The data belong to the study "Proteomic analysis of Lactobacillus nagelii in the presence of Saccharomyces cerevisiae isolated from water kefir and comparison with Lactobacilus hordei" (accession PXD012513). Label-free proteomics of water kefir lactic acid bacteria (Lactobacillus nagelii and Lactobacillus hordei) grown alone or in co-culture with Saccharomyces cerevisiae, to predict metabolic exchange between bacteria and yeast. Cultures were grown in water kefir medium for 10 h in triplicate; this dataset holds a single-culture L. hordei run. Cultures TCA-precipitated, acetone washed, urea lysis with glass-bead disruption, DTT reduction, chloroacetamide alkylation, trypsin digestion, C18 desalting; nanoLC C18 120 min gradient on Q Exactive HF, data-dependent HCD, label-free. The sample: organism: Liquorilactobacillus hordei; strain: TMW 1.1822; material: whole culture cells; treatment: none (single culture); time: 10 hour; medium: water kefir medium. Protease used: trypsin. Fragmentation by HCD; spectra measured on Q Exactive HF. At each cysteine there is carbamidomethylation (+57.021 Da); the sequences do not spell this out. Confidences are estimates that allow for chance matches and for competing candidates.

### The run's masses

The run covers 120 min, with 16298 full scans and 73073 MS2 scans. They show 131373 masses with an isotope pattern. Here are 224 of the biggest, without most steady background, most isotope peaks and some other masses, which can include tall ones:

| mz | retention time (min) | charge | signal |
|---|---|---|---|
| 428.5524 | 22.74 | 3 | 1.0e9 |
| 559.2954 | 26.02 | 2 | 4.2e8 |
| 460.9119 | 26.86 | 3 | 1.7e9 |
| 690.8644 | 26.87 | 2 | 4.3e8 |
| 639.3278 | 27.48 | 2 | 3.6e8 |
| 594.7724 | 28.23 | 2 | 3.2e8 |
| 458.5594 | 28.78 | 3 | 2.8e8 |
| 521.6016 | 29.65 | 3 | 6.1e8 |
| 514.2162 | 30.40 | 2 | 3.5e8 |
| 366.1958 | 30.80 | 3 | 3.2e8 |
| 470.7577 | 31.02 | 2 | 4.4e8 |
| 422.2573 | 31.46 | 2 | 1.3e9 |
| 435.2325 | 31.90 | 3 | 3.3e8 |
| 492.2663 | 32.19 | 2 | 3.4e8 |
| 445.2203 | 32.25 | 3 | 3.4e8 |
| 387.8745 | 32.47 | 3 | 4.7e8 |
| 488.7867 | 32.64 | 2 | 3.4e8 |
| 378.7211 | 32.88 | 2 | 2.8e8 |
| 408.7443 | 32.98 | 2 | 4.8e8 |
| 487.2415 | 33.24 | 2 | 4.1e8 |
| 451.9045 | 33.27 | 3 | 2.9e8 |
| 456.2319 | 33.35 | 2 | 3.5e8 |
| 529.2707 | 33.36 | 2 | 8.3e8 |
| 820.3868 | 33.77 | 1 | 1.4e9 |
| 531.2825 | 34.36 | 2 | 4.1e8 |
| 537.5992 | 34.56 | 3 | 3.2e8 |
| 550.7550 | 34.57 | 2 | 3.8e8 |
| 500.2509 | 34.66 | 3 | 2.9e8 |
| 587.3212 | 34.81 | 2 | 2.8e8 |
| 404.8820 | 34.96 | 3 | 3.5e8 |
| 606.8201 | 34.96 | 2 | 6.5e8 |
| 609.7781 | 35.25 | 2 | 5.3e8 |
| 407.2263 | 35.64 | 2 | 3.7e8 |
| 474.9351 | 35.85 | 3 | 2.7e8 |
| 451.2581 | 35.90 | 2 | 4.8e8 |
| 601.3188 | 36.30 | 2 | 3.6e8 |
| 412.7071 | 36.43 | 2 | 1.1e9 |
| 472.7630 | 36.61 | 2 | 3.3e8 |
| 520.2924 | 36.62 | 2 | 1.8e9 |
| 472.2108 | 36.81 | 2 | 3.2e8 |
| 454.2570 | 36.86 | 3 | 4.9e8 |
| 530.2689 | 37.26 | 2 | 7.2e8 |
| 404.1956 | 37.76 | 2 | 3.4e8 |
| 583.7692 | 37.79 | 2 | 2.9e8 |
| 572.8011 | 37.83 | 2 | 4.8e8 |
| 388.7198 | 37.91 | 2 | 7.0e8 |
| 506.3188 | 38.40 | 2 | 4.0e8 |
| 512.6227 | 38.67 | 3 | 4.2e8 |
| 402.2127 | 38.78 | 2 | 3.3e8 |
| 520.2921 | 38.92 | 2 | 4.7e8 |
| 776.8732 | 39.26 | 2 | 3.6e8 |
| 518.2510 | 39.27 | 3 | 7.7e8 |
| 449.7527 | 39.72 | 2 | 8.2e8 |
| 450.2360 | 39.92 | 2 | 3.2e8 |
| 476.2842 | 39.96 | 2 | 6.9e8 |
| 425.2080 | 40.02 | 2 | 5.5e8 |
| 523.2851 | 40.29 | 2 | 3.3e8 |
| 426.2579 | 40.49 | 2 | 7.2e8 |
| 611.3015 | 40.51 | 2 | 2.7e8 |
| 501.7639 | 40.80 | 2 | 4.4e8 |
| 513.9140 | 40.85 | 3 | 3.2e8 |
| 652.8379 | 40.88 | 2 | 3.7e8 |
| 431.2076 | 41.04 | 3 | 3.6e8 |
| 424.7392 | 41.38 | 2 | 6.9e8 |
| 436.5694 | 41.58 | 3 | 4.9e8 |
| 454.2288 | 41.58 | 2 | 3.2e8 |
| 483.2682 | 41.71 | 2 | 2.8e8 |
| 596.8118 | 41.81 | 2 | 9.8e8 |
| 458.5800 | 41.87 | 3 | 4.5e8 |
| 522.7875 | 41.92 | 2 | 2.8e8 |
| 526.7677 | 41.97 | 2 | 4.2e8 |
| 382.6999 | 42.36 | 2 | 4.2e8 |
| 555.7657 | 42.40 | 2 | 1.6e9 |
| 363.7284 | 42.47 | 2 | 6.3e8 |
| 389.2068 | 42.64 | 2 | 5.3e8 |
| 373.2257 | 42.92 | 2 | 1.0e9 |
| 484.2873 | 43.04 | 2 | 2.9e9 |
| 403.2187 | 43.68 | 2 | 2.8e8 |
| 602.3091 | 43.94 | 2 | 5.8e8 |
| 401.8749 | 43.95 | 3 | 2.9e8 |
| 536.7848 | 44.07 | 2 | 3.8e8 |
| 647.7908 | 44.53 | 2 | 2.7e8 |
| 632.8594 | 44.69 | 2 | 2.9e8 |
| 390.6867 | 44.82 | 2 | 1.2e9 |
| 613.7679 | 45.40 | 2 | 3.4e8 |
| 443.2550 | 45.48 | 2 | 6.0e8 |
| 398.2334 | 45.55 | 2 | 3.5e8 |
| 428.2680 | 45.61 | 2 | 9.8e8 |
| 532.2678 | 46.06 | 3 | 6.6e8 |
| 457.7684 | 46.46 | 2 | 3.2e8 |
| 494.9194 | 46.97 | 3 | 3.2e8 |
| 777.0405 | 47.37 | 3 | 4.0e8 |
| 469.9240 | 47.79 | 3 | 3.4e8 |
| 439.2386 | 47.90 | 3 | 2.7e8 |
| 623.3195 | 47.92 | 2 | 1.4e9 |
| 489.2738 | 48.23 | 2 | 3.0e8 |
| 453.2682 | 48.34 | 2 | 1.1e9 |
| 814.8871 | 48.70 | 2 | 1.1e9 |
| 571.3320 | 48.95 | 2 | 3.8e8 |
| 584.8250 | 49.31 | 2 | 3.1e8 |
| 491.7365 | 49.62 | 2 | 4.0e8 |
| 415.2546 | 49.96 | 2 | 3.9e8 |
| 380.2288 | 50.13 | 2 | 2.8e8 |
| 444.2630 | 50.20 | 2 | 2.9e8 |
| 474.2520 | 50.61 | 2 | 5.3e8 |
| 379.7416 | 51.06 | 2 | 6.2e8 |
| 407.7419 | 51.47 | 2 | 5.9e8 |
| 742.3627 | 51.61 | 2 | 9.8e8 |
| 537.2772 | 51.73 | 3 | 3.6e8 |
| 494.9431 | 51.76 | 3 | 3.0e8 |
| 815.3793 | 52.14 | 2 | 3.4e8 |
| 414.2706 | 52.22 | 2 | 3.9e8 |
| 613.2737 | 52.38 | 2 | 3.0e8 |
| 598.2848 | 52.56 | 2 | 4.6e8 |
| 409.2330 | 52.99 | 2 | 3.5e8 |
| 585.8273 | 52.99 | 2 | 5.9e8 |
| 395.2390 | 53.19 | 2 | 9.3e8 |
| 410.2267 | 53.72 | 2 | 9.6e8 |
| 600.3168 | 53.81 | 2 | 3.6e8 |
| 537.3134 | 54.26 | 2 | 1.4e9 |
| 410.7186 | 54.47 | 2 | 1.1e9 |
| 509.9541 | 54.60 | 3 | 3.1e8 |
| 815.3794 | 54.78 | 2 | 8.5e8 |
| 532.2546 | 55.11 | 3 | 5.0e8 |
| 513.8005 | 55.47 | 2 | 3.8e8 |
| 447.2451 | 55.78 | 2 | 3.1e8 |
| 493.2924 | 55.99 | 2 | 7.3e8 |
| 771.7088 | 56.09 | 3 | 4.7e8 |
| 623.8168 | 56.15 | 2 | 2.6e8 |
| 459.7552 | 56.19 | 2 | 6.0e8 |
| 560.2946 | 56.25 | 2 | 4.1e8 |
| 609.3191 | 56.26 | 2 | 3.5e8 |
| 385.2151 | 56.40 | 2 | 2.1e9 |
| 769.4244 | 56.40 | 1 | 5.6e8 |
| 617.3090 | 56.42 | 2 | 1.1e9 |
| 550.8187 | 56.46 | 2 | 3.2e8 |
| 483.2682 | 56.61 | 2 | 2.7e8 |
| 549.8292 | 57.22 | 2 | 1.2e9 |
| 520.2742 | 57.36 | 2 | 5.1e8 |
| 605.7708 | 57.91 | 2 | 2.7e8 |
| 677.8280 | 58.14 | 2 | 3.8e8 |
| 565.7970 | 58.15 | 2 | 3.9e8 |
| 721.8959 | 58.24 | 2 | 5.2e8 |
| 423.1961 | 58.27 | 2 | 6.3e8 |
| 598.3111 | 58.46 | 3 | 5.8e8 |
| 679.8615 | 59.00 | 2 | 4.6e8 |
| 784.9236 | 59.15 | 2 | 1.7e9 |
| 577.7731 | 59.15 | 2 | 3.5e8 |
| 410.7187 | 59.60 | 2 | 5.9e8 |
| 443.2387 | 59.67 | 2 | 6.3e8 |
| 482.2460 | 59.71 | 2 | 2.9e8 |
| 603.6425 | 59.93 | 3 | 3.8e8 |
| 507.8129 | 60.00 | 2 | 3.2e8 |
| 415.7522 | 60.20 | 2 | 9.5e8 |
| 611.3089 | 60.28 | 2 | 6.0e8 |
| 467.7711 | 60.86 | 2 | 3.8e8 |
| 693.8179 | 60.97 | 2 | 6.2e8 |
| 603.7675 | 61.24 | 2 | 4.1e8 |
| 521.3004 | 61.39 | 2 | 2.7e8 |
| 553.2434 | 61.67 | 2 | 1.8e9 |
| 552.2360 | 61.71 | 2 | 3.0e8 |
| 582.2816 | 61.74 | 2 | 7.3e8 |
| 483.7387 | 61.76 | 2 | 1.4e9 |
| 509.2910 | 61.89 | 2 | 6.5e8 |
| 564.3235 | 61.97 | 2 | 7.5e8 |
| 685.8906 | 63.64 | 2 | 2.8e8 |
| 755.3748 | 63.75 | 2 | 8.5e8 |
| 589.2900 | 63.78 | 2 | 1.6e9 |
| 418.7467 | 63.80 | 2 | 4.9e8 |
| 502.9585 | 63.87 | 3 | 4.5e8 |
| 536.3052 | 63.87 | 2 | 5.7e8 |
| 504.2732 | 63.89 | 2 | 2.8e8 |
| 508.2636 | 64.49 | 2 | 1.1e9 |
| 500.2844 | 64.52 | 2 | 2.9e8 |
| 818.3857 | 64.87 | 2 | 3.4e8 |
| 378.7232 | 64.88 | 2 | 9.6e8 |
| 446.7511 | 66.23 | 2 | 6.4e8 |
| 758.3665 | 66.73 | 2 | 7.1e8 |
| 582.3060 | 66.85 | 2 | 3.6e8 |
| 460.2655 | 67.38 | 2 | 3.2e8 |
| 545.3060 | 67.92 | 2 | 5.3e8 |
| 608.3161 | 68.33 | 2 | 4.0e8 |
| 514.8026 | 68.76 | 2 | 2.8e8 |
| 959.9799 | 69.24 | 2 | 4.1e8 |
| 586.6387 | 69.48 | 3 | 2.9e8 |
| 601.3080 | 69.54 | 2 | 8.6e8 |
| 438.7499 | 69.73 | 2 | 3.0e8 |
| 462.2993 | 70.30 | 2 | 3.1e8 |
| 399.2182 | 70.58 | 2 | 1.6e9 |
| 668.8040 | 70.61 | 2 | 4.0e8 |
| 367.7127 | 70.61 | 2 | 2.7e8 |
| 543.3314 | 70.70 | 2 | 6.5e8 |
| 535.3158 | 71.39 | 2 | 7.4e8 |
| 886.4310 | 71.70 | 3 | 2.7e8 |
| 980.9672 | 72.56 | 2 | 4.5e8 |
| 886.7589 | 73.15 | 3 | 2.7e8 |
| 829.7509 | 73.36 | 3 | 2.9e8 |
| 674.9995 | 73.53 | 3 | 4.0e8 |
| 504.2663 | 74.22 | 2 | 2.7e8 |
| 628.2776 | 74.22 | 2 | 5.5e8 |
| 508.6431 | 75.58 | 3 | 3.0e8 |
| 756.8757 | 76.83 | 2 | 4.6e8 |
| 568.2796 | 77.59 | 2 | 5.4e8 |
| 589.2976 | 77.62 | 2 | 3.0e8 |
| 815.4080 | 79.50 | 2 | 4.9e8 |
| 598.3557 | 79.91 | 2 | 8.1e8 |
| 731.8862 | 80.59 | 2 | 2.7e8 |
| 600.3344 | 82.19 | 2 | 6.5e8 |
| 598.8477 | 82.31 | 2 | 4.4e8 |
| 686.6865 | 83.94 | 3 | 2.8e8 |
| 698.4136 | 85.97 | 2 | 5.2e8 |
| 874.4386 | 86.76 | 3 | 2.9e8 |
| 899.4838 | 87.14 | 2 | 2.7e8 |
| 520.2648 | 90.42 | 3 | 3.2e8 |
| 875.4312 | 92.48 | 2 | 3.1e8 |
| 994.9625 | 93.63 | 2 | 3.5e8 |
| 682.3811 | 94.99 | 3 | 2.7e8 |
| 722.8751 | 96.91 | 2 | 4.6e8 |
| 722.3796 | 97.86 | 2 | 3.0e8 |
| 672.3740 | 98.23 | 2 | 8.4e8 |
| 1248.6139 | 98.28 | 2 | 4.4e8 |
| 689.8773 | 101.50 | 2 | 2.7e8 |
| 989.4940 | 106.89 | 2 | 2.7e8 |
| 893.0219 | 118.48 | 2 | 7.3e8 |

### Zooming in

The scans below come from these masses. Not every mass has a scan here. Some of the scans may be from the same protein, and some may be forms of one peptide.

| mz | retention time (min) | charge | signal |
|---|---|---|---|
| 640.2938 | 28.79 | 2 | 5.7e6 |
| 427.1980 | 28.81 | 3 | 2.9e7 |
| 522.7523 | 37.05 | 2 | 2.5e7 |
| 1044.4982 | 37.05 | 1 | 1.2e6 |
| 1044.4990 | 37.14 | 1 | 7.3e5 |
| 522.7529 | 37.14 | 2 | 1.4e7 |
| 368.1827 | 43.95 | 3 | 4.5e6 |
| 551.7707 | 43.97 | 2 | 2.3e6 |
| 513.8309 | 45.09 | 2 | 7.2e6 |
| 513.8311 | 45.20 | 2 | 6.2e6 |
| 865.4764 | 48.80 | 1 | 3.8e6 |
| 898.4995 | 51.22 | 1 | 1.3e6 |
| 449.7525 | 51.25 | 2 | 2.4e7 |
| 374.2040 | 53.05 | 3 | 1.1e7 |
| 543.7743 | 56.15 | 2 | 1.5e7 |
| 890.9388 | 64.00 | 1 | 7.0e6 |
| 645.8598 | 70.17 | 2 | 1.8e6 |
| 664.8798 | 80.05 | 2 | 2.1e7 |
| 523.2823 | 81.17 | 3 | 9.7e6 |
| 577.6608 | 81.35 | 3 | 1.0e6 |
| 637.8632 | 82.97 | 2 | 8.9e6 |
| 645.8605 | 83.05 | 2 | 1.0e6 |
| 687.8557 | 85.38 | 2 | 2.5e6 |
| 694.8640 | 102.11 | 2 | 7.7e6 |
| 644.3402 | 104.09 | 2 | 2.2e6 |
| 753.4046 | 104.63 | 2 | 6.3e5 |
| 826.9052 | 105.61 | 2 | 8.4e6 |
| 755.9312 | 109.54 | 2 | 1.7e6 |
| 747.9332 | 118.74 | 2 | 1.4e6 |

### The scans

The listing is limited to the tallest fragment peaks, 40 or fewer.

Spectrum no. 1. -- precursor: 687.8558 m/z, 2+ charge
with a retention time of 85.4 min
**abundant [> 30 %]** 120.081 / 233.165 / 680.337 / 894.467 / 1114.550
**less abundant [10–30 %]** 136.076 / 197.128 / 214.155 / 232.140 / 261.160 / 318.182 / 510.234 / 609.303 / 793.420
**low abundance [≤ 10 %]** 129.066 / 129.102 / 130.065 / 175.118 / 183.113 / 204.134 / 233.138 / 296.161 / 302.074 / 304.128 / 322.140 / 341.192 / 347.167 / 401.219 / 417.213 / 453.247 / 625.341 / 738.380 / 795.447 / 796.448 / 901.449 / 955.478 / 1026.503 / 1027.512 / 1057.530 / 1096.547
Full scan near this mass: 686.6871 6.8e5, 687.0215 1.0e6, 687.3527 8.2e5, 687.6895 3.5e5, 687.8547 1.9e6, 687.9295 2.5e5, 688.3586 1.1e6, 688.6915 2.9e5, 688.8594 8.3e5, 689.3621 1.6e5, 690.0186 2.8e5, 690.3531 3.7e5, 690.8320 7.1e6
Fragment ions:
y1 +R 175.118
y2 +G 232.140
y3 +D 347.167
y4 +Y 510.234
y5 +V 609.303
y6 +A 680.337
y7 +I 793.420
y8 +T 894.467
y9 +Y 1057.530
y10 +G 1114.550
b2 +FI 261.160
b3 +G 318.182
y10-H2O 1096.547
a2 233.165
GYT-H2O internal 304.128
GYT internal 322.140
immonium F 120.081
immonium Y 136.076
Suggested sequence: FIGYTIAVYDGR 0.99

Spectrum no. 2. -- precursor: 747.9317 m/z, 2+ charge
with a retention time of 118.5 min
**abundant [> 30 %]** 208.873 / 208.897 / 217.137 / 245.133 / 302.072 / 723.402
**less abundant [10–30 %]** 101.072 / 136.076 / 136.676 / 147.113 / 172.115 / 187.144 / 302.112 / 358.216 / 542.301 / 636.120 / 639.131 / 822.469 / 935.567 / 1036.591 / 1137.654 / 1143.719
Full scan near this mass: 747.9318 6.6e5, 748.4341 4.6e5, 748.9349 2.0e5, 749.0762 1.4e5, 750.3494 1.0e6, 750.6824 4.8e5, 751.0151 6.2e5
Fragment ions:
y1 +K 147.113
y7 723.402
y8 +V 822.469
y9 +L 935.567
y10 +T 1036.591
y11 +T 1137.654
b2 +ML 245.133
b3 +L 358.216
b5-H2O 542.301
a2 217.137
immonium Y 136.076
Suggested sequence: MLLTTLVASAAYLK 0.99

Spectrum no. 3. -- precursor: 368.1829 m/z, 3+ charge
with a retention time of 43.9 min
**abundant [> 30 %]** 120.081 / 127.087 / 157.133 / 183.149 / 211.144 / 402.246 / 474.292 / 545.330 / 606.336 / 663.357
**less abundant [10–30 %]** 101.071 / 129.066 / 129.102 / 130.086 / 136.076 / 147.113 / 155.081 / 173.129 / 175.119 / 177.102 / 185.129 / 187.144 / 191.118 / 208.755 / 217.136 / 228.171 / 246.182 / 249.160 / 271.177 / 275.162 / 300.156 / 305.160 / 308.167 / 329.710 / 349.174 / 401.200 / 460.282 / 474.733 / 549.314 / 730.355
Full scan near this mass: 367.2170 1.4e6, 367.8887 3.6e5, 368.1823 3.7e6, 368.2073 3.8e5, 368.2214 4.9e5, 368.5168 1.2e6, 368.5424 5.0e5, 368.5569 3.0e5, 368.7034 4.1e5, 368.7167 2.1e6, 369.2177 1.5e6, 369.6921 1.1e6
Fragment ions:
y1 +K 147.113
y5 2+ 308.167
y6 +D 730.355
y7 2+ +A 401.200
y8 2+ +F 474.733
y9 3+ +P 349.174
b2 +GP 155.081
y1-H2O 129.102
y1-NH3 130.086
a2 127.087
immonium F 120.081
Suggested sequence: GPFADAHLM[+15.9949]K 0.99

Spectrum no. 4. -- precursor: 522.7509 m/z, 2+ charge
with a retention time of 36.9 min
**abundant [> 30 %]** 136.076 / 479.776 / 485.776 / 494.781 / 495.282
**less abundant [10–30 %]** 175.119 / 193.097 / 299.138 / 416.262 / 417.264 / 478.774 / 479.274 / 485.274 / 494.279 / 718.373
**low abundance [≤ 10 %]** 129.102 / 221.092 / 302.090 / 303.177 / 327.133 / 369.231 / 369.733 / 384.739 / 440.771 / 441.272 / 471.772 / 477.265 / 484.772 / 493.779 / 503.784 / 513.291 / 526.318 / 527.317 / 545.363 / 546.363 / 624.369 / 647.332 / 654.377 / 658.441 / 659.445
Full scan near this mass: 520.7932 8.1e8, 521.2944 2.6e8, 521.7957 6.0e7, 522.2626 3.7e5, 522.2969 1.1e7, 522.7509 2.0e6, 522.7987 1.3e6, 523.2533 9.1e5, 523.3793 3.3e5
Fragment ions:
y6 647.332
y7 +A 718.373
b2 +YY 327.133
y1-H2O 129.102
y4-H2O 485.274
a2 299.138
immonium Y 136.076
Suggested sequence: YYAGSENLK 0.90

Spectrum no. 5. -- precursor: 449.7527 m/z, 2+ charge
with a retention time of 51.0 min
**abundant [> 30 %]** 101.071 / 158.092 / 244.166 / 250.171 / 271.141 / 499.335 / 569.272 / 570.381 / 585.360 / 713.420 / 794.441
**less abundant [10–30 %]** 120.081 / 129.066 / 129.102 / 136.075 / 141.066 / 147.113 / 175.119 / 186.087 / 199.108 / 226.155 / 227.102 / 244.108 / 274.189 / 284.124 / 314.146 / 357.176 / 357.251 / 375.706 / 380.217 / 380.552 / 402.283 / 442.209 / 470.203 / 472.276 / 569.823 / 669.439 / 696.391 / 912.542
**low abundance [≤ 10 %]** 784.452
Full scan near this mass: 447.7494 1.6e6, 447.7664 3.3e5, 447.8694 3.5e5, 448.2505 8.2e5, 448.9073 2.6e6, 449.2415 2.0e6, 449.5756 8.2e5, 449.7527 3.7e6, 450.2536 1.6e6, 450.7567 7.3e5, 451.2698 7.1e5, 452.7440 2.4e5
Fragment ions:
y1 +K 147.113
y2 +P 244.166
y3 +L 357.251
y4 +D 472.276
y5 +I 585.360
y6 +Q 713.420
y7 +A 784.452
b2 +NA 186.087
b3 +Q 314.146
y1-H2O 129.102
y2-H2O 226.155
y6-NH3 696.391
a2 158.092
QID internal 357.176
immonium Q 101.071
Suggested sequence: NAQIDLPK 0.99

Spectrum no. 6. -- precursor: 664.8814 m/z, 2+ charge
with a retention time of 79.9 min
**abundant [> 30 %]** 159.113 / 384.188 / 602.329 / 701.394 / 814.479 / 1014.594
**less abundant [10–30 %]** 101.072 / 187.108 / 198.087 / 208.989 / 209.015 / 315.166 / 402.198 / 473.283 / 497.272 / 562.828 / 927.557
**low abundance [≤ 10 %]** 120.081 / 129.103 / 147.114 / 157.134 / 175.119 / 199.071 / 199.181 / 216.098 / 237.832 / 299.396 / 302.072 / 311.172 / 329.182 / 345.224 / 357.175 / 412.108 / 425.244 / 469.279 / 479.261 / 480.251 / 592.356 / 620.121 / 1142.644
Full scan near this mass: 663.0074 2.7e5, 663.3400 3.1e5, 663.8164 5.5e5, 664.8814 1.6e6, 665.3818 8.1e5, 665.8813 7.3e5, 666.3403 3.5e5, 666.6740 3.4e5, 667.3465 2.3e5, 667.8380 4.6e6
Fragment ions:
y1 +R 175.119
y3 +GL 345.224
y4 +Q 473.283
y5 +E 602.329
y6 +V 701.394
y7 +L 814.479
y8 +I 927.557
y9 +S 1014.594
y10 +Q 1142.644
b2 +SV 187.108
b3 +Q 315.166
b4 +S 402.198
y10-H2O 2+ 562.828
b4-H2O 384.188
b5-H2O 497.272
a2 159.113
QS-H2O internal 198.087
QS internal 216.098
QSI-H2O internal 311.172
QSI internal 329.182
VEQ internal 357.175
immonium Q 101.072
Suggested sequence: SVQSILVEQGLR 0.99

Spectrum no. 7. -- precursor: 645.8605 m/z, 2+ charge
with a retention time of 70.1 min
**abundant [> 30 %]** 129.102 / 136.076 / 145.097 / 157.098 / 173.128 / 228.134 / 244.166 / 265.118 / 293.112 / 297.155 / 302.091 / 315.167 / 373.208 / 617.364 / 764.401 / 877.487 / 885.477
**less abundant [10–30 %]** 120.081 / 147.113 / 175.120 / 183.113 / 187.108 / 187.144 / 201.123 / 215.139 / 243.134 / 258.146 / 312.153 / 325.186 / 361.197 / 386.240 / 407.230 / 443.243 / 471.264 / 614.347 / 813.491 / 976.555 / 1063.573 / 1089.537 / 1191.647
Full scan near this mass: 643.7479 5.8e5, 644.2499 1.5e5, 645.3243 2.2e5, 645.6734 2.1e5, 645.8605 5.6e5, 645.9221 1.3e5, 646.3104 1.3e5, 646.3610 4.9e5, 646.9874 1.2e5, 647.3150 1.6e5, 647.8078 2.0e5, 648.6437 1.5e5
Fragment ions:
y1 +K 147.113
y2 +P 244.166
y3 +Y 407.230
y5 +PI 617.364
y6 +M[+15.9949] 764.401
y7 +I 877.487
y8 +V 976.555
y11 +GAS 1191.647
b2 +VG 157.098
b3 +A 228.134
b4 +S 315.167
y7-CH4SO 813.491
b4-H2O 297.155
a2 129.102
SV internal 187.108
ASV internal 258.146
IM[+15.9949]PI internal 471.264
immonium Y 136.076
Suggested sequence: VGASVIM[+15.9949]PIYPK 0.99

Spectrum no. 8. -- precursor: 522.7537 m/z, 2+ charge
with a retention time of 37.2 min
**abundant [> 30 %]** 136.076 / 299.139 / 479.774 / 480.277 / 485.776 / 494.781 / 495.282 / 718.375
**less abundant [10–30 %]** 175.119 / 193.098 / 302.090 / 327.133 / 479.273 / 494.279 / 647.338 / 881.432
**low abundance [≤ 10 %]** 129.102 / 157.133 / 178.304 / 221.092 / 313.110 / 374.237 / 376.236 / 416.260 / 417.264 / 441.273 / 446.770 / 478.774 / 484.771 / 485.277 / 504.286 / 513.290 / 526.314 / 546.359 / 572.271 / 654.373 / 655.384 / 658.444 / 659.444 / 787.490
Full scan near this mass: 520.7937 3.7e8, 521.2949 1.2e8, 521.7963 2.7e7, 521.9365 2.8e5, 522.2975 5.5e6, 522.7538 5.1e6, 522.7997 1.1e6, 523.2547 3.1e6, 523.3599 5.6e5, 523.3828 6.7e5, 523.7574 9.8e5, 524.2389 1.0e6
The same precursor as scan 4 and at about the same time. The peaks in common include scan 4's b2, y6 and y7.
Fragment ions:
y3 +NLK 374.237
y6 +GSE 647.338
y7 +A 718.375
y8 +Y 881.432
b2 +YY 327.133
y1-H2O 129.102
y4-H2O 485.277
a2 299.139
immonium Y 136.076
Suggested sequence: YYAGSENLK 0.98

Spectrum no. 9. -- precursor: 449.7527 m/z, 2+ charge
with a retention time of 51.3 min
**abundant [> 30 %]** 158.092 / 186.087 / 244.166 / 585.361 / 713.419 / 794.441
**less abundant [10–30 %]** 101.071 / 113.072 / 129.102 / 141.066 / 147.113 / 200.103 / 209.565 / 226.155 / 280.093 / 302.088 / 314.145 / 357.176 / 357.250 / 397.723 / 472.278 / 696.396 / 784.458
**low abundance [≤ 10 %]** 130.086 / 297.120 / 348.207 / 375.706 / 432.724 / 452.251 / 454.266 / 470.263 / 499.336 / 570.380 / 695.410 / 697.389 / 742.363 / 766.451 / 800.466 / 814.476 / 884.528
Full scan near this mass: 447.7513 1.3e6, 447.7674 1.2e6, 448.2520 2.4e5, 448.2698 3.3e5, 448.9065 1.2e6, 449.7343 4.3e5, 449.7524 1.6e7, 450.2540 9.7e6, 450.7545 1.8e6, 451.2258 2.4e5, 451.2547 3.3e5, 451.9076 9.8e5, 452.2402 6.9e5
The same precursor as scan 5 and at about the same time. Shared peaks include that scan's b3, y1, y2, y3, y4, y5, y6 and y7.
Fragment ions:
y1 +K 147.113
y2 +P 244.166
y3 +L 357.250
y4 +D 472.278
y5 +I 585.361
y6 +Q 713.419
y7 +A 784.458
b2 +NA 186.087
b3 +Q 314.145
y1-H2O 129.102
y1-NH3 130.086
y2-H2O 226.155
y4-H2O 454.266
y6-H2O 695.410
y6-NH3 696.396
y6-H2O 2+ 348.207
y7-H2O 766.451
b3-NH3 297.120
a2 158.092
AQ internal 200.103
QID internal 357.176
QIDL internal 470.263
immonium Q 101.071
Suggested sequence: NAQIDLPK 0.99

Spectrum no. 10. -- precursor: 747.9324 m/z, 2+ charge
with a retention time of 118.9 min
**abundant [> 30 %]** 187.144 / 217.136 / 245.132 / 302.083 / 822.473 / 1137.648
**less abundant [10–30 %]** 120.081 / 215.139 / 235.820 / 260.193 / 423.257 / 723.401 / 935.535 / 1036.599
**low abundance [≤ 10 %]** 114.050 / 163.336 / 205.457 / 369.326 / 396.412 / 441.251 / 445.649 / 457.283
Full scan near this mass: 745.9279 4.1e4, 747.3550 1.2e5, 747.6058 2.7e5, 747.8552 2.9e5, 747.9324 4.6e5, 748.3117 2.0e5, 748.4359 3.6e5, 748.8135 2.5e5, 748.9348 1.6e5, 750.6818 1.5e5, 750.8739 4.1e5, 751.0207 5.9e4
The same precursor as scan 2 and at about the same time. Shared peaks include that scan's b2, y7, y8, y10 and y11.
Fragment ions:
y2 +LK 260.193
y3 +Y 423.257
y7 723.401
y8 +V 822.473
y10 +TL 1036.599
y11 +T 1137.648
b2 +ML 245.132
b4-H2O 441.251
a2 217.136
LT-CO internal 187.144
LT internal 215.139
Suggested sequence: MLLTTLVASAAYLK 0.99

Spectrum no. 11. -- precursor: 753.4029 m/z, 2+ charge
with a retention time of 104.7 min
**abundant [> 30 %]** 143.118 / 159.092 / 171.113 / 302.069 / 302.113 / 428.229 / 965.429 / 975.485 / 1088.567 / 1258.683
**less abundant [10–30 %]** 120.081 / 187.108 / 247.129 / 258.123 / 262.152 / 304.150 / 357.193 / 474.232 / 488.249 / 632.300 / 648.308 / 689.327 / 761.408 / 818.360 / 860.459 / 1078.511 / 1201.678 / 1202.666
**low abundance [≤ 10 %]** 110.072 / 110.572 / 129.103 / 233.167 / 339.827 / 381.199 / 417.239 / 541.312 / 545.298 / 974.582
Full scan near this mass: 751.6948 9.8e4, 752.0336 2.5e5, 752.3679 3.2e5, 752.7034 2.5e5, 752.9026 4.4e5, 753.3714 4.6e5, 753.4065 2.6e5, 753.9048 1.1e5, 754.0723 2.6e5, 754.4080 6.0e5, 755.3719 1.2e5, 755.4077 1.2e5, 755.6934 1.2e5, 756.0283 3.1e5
Fragment ions:
y2 +LD 247.129
y3 +G 304.150
y4 +I 417.239
b5 648.308
b6 +I 761.408
b6 2+ 381.199
b7 +V 860.459
b8 +D 975.485
b8 2+ 488.249
b9 +I 1088.567
b10 +I 1201.678
b11 +G 1258.683
Suggested sequence: RAYEQIVDIIGLD via the M+1 peak 0.99

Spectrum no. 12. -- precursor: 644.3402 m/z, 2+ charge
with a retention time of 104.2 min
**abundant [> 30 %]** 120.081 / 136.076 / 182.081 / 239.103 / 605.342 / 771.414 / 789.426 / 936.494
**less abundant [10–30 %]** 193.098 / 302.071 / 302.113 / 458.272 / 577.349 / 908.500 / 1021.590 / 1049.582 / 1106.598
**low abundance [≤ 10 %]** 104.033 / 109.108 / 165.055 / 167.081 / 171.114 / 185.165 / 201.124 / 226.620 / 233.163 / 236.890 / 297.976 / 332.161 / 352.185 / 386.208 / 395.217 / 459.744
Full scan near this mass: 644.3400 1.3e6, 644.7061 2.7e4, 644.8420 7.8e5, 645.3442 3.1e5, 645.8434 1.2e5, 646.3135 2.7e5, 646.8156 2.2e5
Fragment ions:
y1 +Y 182.081
y2 +G 239.103
y3 +I 352.185
b4 458.272
b5 +F 605.342
b7 +PS 789.426
b7 2+ 395.217
b8 +F 936.494
b9 +I 1049.582
b10 +G 1106.598
b7-H2O 771.414
b7-H2O 2+ 386.208
b8-H2O 2+ 459.744
a5 577.349
a8 908.500
a9 1021.590
IG internal 171.114
FPS internal 332.161
immonium F 120.081
immonium Y 136.076
Suggested sequence: RSTIFPSFIGY 0.99

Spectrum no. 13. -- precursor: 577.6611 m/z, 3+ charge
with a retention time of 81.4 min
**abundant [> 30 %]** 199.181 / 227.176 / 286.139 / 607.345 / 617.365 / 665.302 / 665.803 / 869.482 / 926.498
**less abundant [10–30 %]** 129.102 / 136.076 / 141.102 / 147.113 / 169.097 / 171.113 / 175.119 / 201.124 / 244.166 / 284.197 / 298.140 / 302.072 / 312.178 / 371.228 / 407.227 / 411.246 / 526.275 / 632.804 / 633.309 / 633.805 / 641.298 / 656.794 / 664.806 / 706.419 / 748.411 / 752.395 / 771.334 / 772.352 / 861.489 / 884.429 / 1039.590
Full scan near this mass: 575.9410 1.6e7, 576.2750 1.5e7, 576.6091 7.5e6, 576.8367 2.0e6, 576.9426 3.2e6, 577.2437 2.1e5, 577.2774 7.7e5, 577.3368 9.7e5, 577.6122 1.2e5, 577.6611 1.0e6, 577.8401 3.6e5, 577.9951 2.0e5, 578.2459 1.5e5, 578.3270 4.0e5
Fragment ions:
y1 +K 147.113
y2 +P 244.166
y3 +Y 407.227
y5 +PI 617.365
y6 +M 748.411
y7 +I 861.489
b9 869.482
y1-H2O 129.102
b8-H2O 752.395
immonium Y 136.076
Suggested sequence: LADRVGASVIMPIYPK via the M+1 peak 0.90

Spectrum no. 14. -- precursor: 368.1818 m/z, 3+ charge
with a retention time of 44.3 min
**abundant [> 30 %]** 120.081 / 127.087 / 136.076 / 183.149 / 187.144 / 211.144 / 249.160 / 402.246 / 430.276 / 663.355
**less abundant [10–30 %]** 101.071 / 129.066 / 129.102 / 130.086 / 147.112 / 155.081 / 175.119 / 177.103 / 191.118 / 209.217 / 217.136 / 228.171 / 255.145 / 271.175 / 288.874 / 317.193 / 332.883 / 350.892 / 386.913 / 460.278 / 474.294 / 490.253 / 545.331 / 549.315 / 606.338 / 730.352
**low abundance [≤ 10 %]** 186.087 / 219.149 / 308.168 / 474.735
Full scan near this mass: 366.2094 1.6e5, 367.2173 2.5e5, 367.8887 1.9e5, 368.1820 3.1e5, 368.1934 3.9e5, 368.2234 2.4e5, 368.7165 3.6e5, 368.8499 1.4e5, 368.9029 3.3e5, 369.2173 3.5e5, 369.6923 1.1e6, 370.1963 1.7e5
Same precursor as scan 3 and at about the same time. Recurring here: that scan's b2, y1, y5 2+, y6 and y8 2+.
Fragment ions:
y1 +K 147.112
y5 2+ 308.168
y6 +D 730.352
y8 2+ +FA 474.735
b2 +GP 155.081
y1-H2O 129.102
y1-NH3 130.086
a2 127.087
immonium F 120.081
Suggested sequence: GPFADAHLM[+15.9949]K 0.90

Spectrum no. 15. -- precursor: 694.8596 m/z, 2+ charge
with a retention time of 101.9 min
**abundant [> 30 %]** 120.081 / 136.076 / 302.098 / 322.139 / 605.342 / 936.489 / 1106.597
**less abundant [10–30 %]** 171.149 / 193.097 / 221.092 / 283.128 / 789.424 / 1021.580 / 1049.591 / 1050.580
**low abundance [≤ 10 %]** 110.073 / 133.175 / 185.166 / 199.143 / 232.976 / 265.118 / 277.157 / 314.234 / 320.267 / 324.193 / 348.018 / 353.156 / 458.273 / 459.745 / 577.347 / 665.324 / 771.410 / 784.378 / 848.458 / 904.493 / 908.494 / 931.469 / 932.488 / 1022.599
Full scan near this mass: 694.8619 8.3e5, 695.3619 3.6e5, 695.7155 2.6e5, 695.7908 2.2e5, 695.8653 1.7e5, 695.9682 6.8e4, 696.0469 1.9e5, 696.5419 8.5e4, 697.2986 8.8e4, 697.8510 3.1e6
Against scan 12, this peptide measures about 101.04 Da heavier. The peaks in common include scan 12's b4, b5, b7, b8, b9 and b10. Moved by the same mass: scan 12's y1 to 283.128 (y2 here).
Fragment ions:
y2 +YT 283.128
y7 784.378
y8 +F 931.469
b4 458.273
b5 +F 605.342
b7 +PS 789.424
b8 +F 936.489
b9 +I 1049.591
b10 +G 1106.597
y2-H2O 265.118
y3-H2O 322.139
b7-H2O 771.410
b8-H2O 2+ 459.745
a5 577.347
a8 908.494
a9 1021.580
GY-CO internal 193.097
GY internal 221.092
PSFIGY internal 665.324
immonium F 120.081
immonium Y 136.076
Suggested sequence: RSTIFPSFIGYT 0.99

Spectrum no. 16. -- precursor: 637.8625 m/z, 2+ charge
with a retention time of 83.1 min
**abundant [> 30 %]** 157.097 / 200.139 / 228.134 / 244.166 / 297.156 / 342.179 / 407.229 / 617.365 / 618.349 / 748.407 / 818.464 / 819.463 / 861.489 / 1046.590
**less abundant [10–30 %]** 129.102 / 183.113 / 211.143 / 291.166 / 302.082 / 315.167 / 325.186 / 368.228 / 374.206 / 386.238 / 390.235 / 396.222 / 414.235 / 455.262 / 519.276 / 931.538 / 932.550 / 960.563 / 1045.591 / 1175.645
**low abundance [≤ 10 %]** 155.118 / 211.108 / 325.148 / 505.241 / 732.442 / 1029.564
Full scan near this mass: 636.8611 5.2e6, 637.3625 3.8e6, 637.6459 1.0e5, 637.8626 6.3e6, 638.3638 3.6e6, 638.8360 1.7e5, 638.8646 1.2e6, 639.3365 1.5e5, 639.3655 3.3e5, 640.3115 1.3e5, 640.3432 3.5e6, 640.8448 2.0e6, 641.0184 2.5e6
Compared with scan 7, this peptide measures about 16.00 Da lighter. Shared peaks include that scan's b2, b3, b4, y2, y3 and y5. Shifted by that mass: scan 7's y6 to 748.407, y7 to 861.489, y8 to 960.563, y11 to 1175.645.
Fragment ions:
y2 +PK 244.166
y3 +Y 407.229
y5 +PI 617.365
y6 +M 748.407
y7 +I 861.489
y8 +V 960.563
y11 +GAS 1175.645
b2 +VG 157.097
b3 +A 228.134
b4 +S 315.167
b5 +V 414.235
b4-H2O 297.156
b5-H2O 396.222
a2 129.102
a3 200.139
a5 386.238
PI internal 211.143
PIY internal 374.206
Suggested sequence: VGASVIMPIYPK 0.99
Likely co-fragmented peptide: NLNISLVEVSGK/2 at m/z 636.86, with y3 291.166, b3 342.179, y4 390.235, b4 455.262, y5 519.276, y6 618.349, y8 818.464, y10 1045.591

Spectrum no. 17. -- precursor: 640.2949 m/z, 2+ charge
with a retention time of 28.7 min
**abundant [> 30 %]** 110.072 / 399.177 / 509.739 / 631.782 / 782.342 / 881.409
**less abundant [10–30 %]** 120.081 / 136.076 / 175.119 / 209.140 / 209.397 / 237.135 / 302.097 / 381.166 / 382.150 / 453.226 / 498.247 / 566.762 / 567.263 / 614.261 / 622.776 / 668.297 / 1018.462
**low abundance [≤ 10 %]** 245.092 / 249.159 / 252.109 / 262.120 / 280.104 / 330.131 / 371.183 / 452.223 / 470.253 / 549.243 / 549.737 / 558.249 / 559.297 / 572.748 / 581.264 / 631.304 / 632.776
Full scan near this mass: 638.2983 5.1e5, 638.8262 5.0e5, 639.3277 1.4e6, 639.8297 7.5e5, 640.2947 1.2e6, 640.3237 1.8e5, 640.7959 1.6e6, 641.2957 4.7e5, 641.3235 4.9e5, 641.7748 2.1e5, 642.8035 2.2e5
Fragment ions:
y1 +R 175.119
y3 +NY 452.223
y4 +E 581.264
y5 +S 668.297
y6 +N 782.342
y7 +V 881.409
y8 +H 1018.462
y8 2+ 509.739
y9 2+ +N 566.762
b2 +FN 262.120
b3 +H 399.177
b4 +V 498.247
y9-NH3 2+ 558.249
b2-NH3 245.092
b3-H2O 381.166
b3-NH3 382.150
a3 371.183
a4 470.253
prec-NH3 2+ 631.782
HV-CO internal 209.140
HV internal 237.135
NH internal 252.109
immonium H 110.072
immonium F 120.081
immonium Y 136.076
y9 2+ isotope 567.263
Suggested sequence: FNHVNSENYR 0.99

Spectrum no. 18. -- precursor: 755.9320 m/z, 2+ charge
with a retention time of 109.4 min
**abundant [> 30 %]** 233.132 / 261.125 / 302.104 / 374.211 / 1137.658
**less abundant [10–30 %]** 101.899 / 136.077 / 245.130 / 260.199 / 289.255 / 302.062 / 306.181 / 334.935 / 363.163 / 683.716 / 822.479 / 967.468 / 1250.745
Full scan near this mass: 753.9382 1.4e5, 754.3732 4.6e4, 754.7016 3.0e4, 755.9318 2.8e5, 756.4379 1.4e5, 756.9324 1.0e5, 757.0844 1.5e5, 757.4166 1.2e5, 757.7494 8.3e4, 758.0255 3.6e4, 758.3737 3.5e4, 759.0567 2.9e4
Compared with scan 10, this peptide measures about 16.00 Da heavier. The peaks in common include scan 10's y2, y8 and y11. Shifted by that mass: that scan's b2 to 261.125.
Fragment ions:
y2 +LK 260.199
y8 822.479
y11 +TTL 1137.658
y12 +L 1250.745
b2 +M[+15.9949]L 261.125
b3 +L 374.211
a2 233.132
immonium Y 136.077
Suggested sequence: M[+15.9949]LLTTLVASAAYLK 0.90

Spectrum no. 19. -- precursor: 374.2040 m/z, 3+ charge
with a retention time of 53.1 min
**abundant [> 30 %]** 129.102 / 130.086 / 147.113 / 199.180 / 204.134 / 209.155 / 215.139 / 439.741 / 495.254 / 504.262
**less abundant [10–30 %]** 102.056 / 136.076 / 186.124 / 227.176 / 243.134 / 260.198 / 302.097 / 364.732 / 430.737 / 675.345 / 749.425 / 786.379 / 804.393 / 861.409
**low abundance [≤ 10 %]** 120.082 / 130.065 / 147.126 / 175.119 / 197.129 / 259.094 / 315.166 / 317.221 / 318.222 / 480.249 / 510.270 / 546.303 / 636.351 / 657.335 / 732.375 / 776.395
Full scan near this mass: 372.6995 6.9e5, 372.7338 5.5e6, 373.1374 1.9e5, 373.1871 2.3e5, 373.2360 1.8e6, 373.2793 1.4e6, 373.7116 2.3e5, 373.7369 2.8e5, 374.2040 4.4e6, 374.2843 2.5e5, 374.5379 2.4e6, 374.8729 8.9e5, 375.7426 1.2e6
Fragment ions:
y1 +K 147.113
y2 +G 204.134
y4 +FE 480.249
y5 +R 636.351
y6 +L 749.425
y7 2+ +E 439.741
y8 2+ +E 504.262
b2 +LE 243.134
y1-H2O 129.102
y1-NH3 130.086
y2-H2O 186.124
y3-H2O 315.166
y7-H2O 2+ 430.737
y8-H2O 2+ 495.254
a2 215.139
EE internal 259.094
ELRF internal 546.303
immonium E 102.056
immonium F 120.082
Suggested sequence: LEELRFEGK 0.99

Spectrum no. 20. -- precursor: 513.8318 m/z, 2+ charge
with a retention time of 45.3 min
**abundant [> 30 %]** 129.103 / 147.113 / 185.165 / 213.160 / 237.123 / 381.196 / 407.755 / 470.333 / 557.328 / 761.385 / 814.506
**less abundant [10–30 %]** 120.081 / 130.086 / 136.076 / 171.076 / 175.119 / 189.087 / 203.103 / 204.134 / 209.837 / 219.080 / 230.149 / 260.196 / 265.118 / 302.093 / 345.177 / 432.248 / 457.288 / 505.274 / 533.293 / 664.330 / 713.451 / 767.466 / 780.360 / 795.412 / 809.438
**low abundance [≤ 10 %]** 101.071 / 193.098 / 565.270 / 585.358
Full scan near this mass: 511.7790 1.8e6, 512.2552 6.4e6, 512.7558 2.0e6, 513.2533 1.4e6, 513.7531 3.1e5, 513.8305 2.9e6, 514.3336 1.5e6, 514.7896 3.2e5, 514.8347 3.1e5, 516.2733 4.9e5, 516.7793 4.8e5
Fragment ions:
y1 +K 147.113
y2 +L 260.196
y4 +PI 470.333
y5 +D 585.358
y6 +K 713.451
y7 +T 814.506
y7 2+ 407.755
y8 2+ +V 457.288
b2 +LV 213.160
b5 +TKD 557.328
b7 +PI 767.466
y1-H2O 129.103
y1-NH3 130.086
a2 185.165
TK internal 230.149
TKD internal 345.177
Suggested sequence: LVTKDPILK 0.99
Likely co-fragmented peptide: TYPMTVEGK/2 at m/z 513.25, with y2 204.134, b2 265.118, y4 432.248, y5 533.293, y6 664.330, y7 761.385

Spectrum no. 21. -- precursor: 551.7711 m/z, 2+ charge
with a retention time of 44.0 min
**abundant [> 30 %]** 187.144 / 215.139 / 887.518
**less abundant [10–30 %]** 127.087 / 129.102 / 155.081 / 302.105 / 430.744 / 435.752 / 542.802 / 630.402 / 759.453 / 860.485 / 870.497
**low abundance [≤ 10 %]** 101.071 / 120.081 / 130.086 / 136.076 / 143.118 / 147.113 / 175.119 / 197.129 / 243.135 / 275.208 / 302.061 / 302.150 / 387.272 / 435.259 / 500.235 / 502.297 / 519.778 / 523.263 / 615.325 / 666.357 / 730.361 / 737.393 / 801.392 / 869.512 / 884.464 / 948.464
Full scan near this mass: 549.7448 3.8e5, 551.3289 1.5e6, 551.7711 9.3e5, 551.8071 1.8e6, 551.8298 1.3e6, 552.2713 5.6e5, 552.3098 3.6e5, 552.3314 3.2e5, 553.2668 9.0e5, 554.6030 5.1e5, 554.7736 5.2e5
The same neutral mass as scan 3, in a different charge state and at about the same time. Recurring here: scan 3's b2, y1 and y6.
Fragment ions:
y1 +K 147.113
y5 615.325
y6 +D 730.361
y7 +A 801.392
y8 +F 948.464
y9 2+ +P 523.263
b2 +GP 155.081
b3 +F 302.150
y1-H2O 129.102
y1-NH3 130.086
y6-CH4SO 666.357
y7-CH4SO 737.393
y8-CH4SO 884.464
a2 127.087
immonium F 120.081
Suggested sequence: GPFADAHLM[+15.9949]K 0.99

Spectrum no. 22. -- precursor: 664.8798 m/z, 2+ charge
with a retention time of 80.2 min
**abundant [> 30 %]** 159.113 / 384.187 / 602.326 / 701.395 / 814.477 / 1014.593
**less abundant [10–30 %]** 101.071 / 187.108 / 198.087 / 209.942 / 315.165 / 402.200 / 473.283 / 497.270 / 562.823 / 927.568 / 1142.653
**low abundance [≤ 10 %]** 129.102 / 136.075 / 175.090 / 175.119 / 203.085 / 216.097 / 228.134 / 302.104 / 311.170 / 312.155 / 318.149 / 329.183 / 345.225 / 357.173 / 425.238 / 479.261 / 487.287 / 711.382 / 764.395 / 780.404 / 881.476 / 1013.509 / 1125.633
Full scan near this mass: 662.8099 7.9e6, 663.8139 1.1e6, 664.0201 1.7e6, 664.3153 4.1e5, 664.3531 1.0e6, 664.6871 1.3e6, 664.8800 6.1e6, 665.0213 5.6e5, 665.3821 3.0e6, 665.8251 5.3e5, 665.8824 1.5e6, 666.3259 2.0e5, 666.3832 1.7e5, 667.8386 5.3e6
The same precursor as scan 6 and at about the same time. The peaks in common include scan 6's y3, y4, y5, y6, y7, y8, y9 and y10.
Fragment ions:
y1 +R 175.119
y3 +GL 345.225
y4 +Q 473.283
y5 +E 602.326
y6 +V 701.395
y7 +L 814.477
y8 +I 927.568
y9 +S 1014.593
y10 +Q 1142.653
b2 +SV 187.108
b3 +Q 315.165
b4 +S 402.200
y10-NH3 1125.633
y10-H2O 2+ 562.823
b4-H2O 384.187
b5-H2O 497.270
a2 159.113
QS-H2O internal 198.087
QS internal 216.097
VQ internal 228.134
QSI-H2O internal 311.170
QSI internal 329.183
immonium Q 101.071
Suggested sequence: SVQSILVEQGLR 0.99

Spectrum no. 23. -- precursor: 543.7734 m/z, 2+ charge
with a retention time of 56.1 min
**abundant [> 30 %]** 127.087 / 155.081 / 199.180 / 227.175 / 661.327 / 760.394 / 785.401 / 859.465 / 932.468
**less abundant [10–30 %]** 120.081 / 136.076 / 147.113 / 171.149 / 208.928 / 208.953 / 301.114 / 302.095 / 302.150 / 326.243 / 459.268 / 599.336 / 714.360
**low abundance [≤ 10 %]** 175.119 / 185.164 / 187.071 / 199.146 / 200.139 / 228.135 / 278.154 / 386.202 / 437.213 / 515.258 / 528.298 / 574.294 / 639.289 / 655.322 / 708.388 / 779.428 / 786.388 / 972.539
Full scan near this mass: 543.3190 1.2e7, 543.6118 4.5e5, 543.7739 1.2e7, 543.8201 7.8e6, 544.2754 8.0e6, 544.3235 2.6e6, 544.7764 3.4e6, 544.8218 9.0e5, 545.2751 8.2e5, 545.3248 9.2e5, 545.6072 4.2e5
Compared with scan 14, the neutral mass is about 15.99 Da lighter. Shared peaks include that scan's b2 and y1. Shifted by that mass: that scan's y6 to 714.360.
Fragment ions:
y1 +K 147.113
y2 +M 278.154
y4 +HL 528.298
y5 +A 599.336
y6 +D 714.360
y7 +A 785.401
y8 +F 932.468
y9 2+ +P 515.258
b2 +GP 155.081
b3 +F 302.150
a2 127.087
DAHL internal 437.213
PFADAH internal 639.289
immonium F 120.081
Suggested sequence: GPFADAHLMK 0.99
Likely co-fragmented peptide: IIVVSDNVAR/2 at m/z 543.32, with y1 175.119, b2 227.175, b3 326.243, y4 459.268, y5 574.294, y6 661.327, y7 760.394, y8 859.465

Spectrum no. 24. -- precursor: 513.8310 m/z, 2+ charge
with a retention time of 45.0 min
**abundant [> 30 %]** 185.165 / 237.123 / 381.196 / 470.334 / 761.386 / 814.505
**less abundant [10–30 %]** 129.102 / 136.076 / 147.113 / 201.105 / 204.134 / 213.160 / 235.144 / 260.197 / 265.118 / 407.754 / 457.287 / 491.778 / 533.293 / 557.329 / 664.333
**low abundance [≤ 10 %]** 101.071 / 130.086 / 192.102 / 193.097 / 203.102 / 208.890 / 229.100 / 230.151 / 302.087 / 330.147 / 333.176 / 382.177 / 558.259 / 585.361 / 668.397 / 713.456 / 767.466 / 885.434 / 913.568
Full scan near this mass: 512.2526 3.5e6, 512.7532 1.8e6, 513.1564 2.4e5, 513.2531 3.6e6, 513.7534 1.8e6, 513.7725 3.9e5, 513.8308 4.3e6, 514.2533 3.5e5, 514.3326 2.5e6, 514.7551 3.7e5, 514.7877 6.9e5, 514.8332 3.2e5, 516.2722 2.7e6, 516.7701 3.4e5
Same precursor as scan 20 and at about the same time. Shared peaks include scan 20's y1, y2, y4, y5, y6, y7, y7 2+ and y8 2+.
Fragment ions:
y1 +K 147.113
y2 +L 260.197
y4 +PI 470.334
y5 +D 585.361
y6 +K 713.456
y7 +T 814.505
y7 2+ 407.754
y8 +V 913.568
y8 2+ 457.287
b2 +LV 213.160
b5 +TKD 557.329
b7 +PI 767.466
y1-H2O 129.102
y1-NH3 130.086
a2 185.165
TK internal 230.151
Suggested sequence: LVTKDPILK 0.99
Likely co-fragmented peptide: TYPMTVEGK/2 at m/z 513.25, with y2 204.134, b2 265.118, y3 333.176, y5 533.293, y6 664.333, y7 761.386

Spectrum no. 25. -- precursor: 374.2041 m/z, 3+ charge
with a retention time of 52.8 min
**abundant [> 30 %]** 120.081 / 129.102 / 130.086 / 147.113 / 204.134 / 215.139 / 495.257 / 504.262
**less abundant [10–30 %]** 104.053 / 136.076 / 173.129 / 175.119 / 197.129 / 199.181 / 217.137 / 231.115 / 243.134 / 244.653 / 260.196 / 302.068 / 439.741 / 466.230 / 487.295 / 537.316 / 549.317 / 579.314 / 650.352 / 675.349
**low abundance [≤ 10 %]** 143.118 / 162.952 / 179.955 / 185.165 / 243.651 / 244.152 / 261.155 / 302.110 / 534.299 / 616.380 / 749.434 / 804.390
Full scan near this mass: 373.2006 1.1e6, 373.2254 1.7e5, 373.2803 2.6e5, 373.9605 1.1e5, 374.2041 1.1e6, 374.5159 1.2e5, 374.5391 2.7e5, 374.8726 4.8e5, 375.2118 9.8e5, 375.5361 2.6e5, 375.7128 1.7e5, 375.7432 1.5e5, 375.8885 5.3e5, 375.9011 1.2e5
The same precursor as scan 19 and at about the same time. Recurring here: that scan's b2, y1, y2, y6, y7 2+ and y8 2+.
Fragment ions:
y1 +K 147.113
y2 +G 204.134
y6 749.434
y7 2+ +E 439.741
y8 2+ +E 504.262
b2 +LE 243.134
y1-H2O 129.102
y1-NH3 130.086
y8-H2O 2+ 495.257
a2 215.139
immonium F 120.081
Suggested sequence: LEELRFEGK 0.99

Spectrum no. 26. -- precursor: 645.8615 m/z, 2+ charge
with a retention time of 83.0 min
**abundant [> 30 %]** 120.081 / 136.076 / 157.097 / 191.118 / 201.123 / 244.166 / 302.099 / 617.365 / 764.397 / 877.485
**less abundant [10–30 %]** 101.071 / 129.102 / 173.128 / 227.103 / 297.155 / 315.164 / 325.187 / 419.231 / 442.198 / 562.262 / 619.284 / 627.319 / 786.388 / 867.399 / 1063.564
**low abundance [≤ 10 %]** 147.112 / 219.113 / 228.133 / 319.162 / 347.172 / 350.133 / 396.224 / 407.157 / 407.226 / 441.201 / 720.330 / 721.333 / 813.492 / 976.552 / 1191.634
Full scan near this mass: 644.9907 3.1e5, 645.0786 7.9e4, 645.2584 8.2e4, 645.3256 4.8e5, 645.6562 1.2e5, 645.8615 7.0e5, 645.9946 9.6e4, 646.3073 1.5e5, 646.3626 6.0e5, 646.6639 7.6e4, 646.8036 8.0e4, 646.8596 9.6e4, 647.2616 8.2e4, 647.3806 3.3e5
The same precursor as scan 7, but 13 min later. The peaks in common include that scan's y1, y2, y3, y5, y6, y7, y8 and y11.
Fragment ions:
y1 +K 147.112
y2 +P 244.166
y3 +Y 407.226
y5 +PI 617.365
y6 +M[+15.9949] 764.397
y7 +I 877.485
y8 +V 976.552
y11 +GAS 1191.634
b2 +VG 157.097
b3 +A 228.133
b4 +S 315.164
b4-H2O 297.155
b5-H2O 396.224
a2 129.102
immonium Y 136.076
Suggested sequence: VGASVIM[+15.9949]PIYPK 0.99

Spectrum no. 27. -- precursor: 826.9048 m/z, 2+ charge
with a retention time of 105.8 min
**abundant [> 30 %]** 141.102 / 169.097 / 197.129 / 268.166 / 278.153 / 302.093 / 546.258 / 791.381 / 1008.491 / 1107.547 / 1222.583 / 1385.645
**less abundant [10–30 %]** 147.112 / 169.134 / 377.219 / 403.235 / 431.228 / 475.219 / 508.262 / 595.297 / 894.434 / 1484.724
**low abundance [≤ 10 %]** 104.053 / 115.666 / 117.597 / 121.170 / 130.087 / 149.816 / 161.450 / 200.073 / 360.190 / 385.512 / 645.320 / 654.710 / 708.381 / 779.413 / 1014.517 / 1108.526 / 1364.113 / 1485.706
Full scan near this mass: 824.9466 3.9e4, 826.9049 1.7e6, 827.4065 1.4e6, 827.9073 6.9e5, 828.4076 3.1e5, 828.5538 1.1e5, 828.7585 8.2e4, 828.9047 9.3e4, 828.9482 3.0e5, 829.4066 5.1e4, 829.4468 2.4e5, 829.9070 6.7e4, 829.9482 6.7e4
Fragment ions:
y1 +K 147.112
y2 +M 278.153
y3 +V 377.219
y4 +M 508.262
y5 +S 595.297
y6 +L 708.381
y7 +A 779.413
y8 +D 894.434
y9 +N 1008.491
y10 +V 1107.547
y11 +D 1222.583
y12 +Y 1385.645
y13 +V 1484.724
y14 2+ +P 791.381
b2 +AP 169.097
b3 +V 268.166
b4 +Y 431.228
b5 +D 546.258
b6 +V 645.320
y1-NH3 130.087
y3-NH3 360.190
a2 141.102
a4 403.235
PV-CO internal 169.134
PV internal 197.129
PVYD internal 475.219
immonium M 104.053
Suggested sequence: APVYDVNDALSMVMK 0.99

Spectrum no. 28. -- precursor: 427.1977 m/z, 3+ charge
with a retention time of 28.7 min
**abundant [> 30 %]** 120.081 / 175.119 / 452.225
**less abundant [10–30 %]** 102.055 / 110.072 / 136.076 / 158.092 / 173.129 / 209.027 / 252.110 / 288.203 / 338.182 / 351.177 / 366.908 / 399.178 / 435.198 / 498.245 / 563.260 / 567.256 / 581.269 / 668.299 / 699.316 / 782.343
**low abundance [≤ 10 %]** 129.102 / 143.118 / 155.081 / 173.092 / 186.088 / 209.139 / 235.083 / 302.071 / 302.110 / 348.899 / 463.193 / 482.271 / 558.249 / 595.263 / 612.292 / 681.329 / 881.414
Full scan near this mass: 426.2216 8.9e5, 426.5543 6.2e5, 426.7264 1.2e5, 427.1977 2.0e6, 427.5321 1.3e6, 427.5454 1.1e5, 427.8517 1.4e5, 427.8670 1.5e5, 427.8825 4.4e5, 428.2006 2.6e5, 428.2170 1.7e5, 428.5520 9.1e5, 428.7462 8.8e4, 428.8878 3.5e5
The same neutral mass as scan 17, in a different charge state and at about the same time. The peaks in common include that scan's b3, b4, y1, y3, y4, y5, y6 and y7.
Fragment ions:
y1 +R 175.119
y2 +Y 338.182
y3 +N 452.225
y4 +E 581.269
y5 +S 668.299
y6 +N 782.343
y7 +V 881.414
b3 +FNH 399.178
b4 +V 498.245
b5 +N 612.292
b6 +S 699.316
y1-NH3 158.092
y3-NH3 435.198
y4-H2O 563.260
y9-NH3 2+ 558.249
b5-NH3 595.263
b8-NH3 2+ 463.193
NH internal 252.110
NHV internal 351.177
immonium E 102.055
immonium H 110.072
immonium F 120.081
immonium Y 136.076
Suggested sequence: FNHVNSENYR 0.99

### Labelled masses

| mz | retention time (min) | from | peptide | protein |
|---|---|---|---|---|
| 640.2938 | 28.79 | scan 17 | FNHVNSENYR | Alpha/beta hydrolase fold-3 domain-containing protein (A0A3Q8CZH3) |
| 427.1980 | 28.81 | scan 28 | FNHVNSENYR | Alpha/beta hydrolase fold-3 domain-containing protein (A0A3Q8CZH3) |
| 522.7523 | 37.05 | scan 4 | YYAGSENLK | Alpha/beta hydrolase fold-3 domain-containing protein (A0A3Q8CZH3) |
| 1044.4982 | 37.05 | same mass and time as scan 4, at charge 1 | YYAGSENLK | Alpha/beta hydrolase fold-3 domain-containing protein (A0A3Q8CZH3) |
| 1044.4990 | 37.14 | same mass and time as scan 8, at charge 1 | YYAGSENLK | Alpha/beta hydrolase fold-3 domain-containing protein (A0A3Q8CZH3) |
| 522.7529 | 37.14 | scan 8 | YYAGSENLK | Alpha/beta hydrolase fold-3 domain-containing protein (A0A3Q8CZH3) |
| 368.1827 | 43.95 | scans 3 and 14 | GPFADAHLM[+15.9949]K | rpsS |
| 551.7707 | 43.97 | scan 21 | GPFADAHLM[+15.9949]K | rpsS |
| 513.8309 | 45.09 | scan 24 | LVTKDPILK | Alpha/beta hydrolase fold-3 domain-containing protein (A0A3Q8CZH3) |
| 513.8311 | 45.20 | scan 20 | LVTKDPILK | Alpha/beta hydrolase fold-3 domain-containing protein (A0A3Q8CZH3) |
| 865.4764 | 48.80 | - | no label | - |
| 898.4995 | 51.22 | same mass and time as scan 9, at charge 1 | NAQIDLPK | Alpha/beta hydrolase fold-3 domain-containing protein (A0A3Q8CZH3) |
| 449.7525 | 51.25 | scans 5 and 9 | NAQIDLPK | Alpha/beta hydrolase fold-3 domain-containing protein (A0A3Q8CZH3) |
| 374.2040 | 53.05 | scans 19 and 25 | LEELRFEGK | Alpha/beta hydrolase fold-3 domain-containing protein (A0A3Q8CZH3) |
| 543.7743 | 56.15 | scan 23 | GPFADAHLMK | rpsS |
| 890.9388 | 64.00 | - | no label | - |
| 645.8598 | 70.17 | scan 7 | VGASVIM[+15.9949]PIYPK | Alpha/beta hydrolase fold-3 domain-containing protein (A0A3Q8CZH3) |
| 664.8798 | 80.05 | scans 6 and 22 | SVQSILVEQGLR | Alpha/beta hydrolase fold-3 domain-containing protein (A0A3Q8CZH3) |
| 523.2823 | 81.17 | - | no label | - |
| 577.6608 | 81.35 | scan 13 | LADRVGASVIMPIYPK via the M+1 peak | Alpha/beta hydrolase fold-3 domain-containing protein (A0A3Q8CZH3) |
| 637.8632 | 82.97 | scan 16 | VGASVIMPIYPK | Alpha/beta hydrolase fold-3 domain-containing protein (A0A3Q8CZH3) |
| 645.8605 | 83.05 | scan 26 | VGASVIM[+15.9949]PIYPK | Alpha/beta hydrolase fold-3 domain-containing protein (A0A3Q8CZH3) |
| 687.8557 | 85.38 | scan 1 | FIGYTIAVYDGR | rpsS |
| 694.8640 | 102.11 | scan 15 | RSTIFPSFIGYT | rpsS |
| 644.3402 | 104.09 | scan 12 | RSTIFPSFIGY | rpsS |
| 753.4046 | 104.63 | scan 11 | RAYEQIVDIIGLD via the M+1 peak | Alpha/beta hydrolase fold-3 domain-containing protein (A0A3Q8CZH3) |
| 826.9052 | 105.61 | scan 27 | APVYDVNDALSMVMK | Alpha/beta hydrolase fold-3 domain-containing protein (A0A3Q8CZH3) |
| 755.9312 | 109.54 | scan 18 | M[+15.9949]LLTTLVASAAYLK | Alpha/beta hydrolase fold-3 domain-containing protein (A0A3Q8CZH3) |
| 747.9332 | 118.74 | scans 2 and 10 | MLLTTLVASAAYLK | Alpha/beta hydrolase fold-3 domain-containing protein (A0A3Q8CZH3) |

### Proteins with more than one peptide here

- Scans 1, 3, 12, 14, 15, 21 and 23: 4 peptides of Small ribosomal subunit protein uS19 (rpsS, A0A3S6QMA5, Liquorilactobacillus hordei). These scans cover residues 8-17 and 37-55 of its 93 residues.
- Scans 2, 4, 5, 6, 7, 8, 9, 10, 11, 13, 16, 17, 18, 19, 20, 22, 24, 25, 26, 27 and 28: 11 peptides of Alpha/beta hydrolase fold-3 domain-containing protein (BSQ49_08000, A0A3Q8CZH3, Liquorilactobacillus hordei). These scans cover residues 4-17, 26-37, 54-63, 120-150, 187-194, 215-241 and 305-317 of its 317 residues.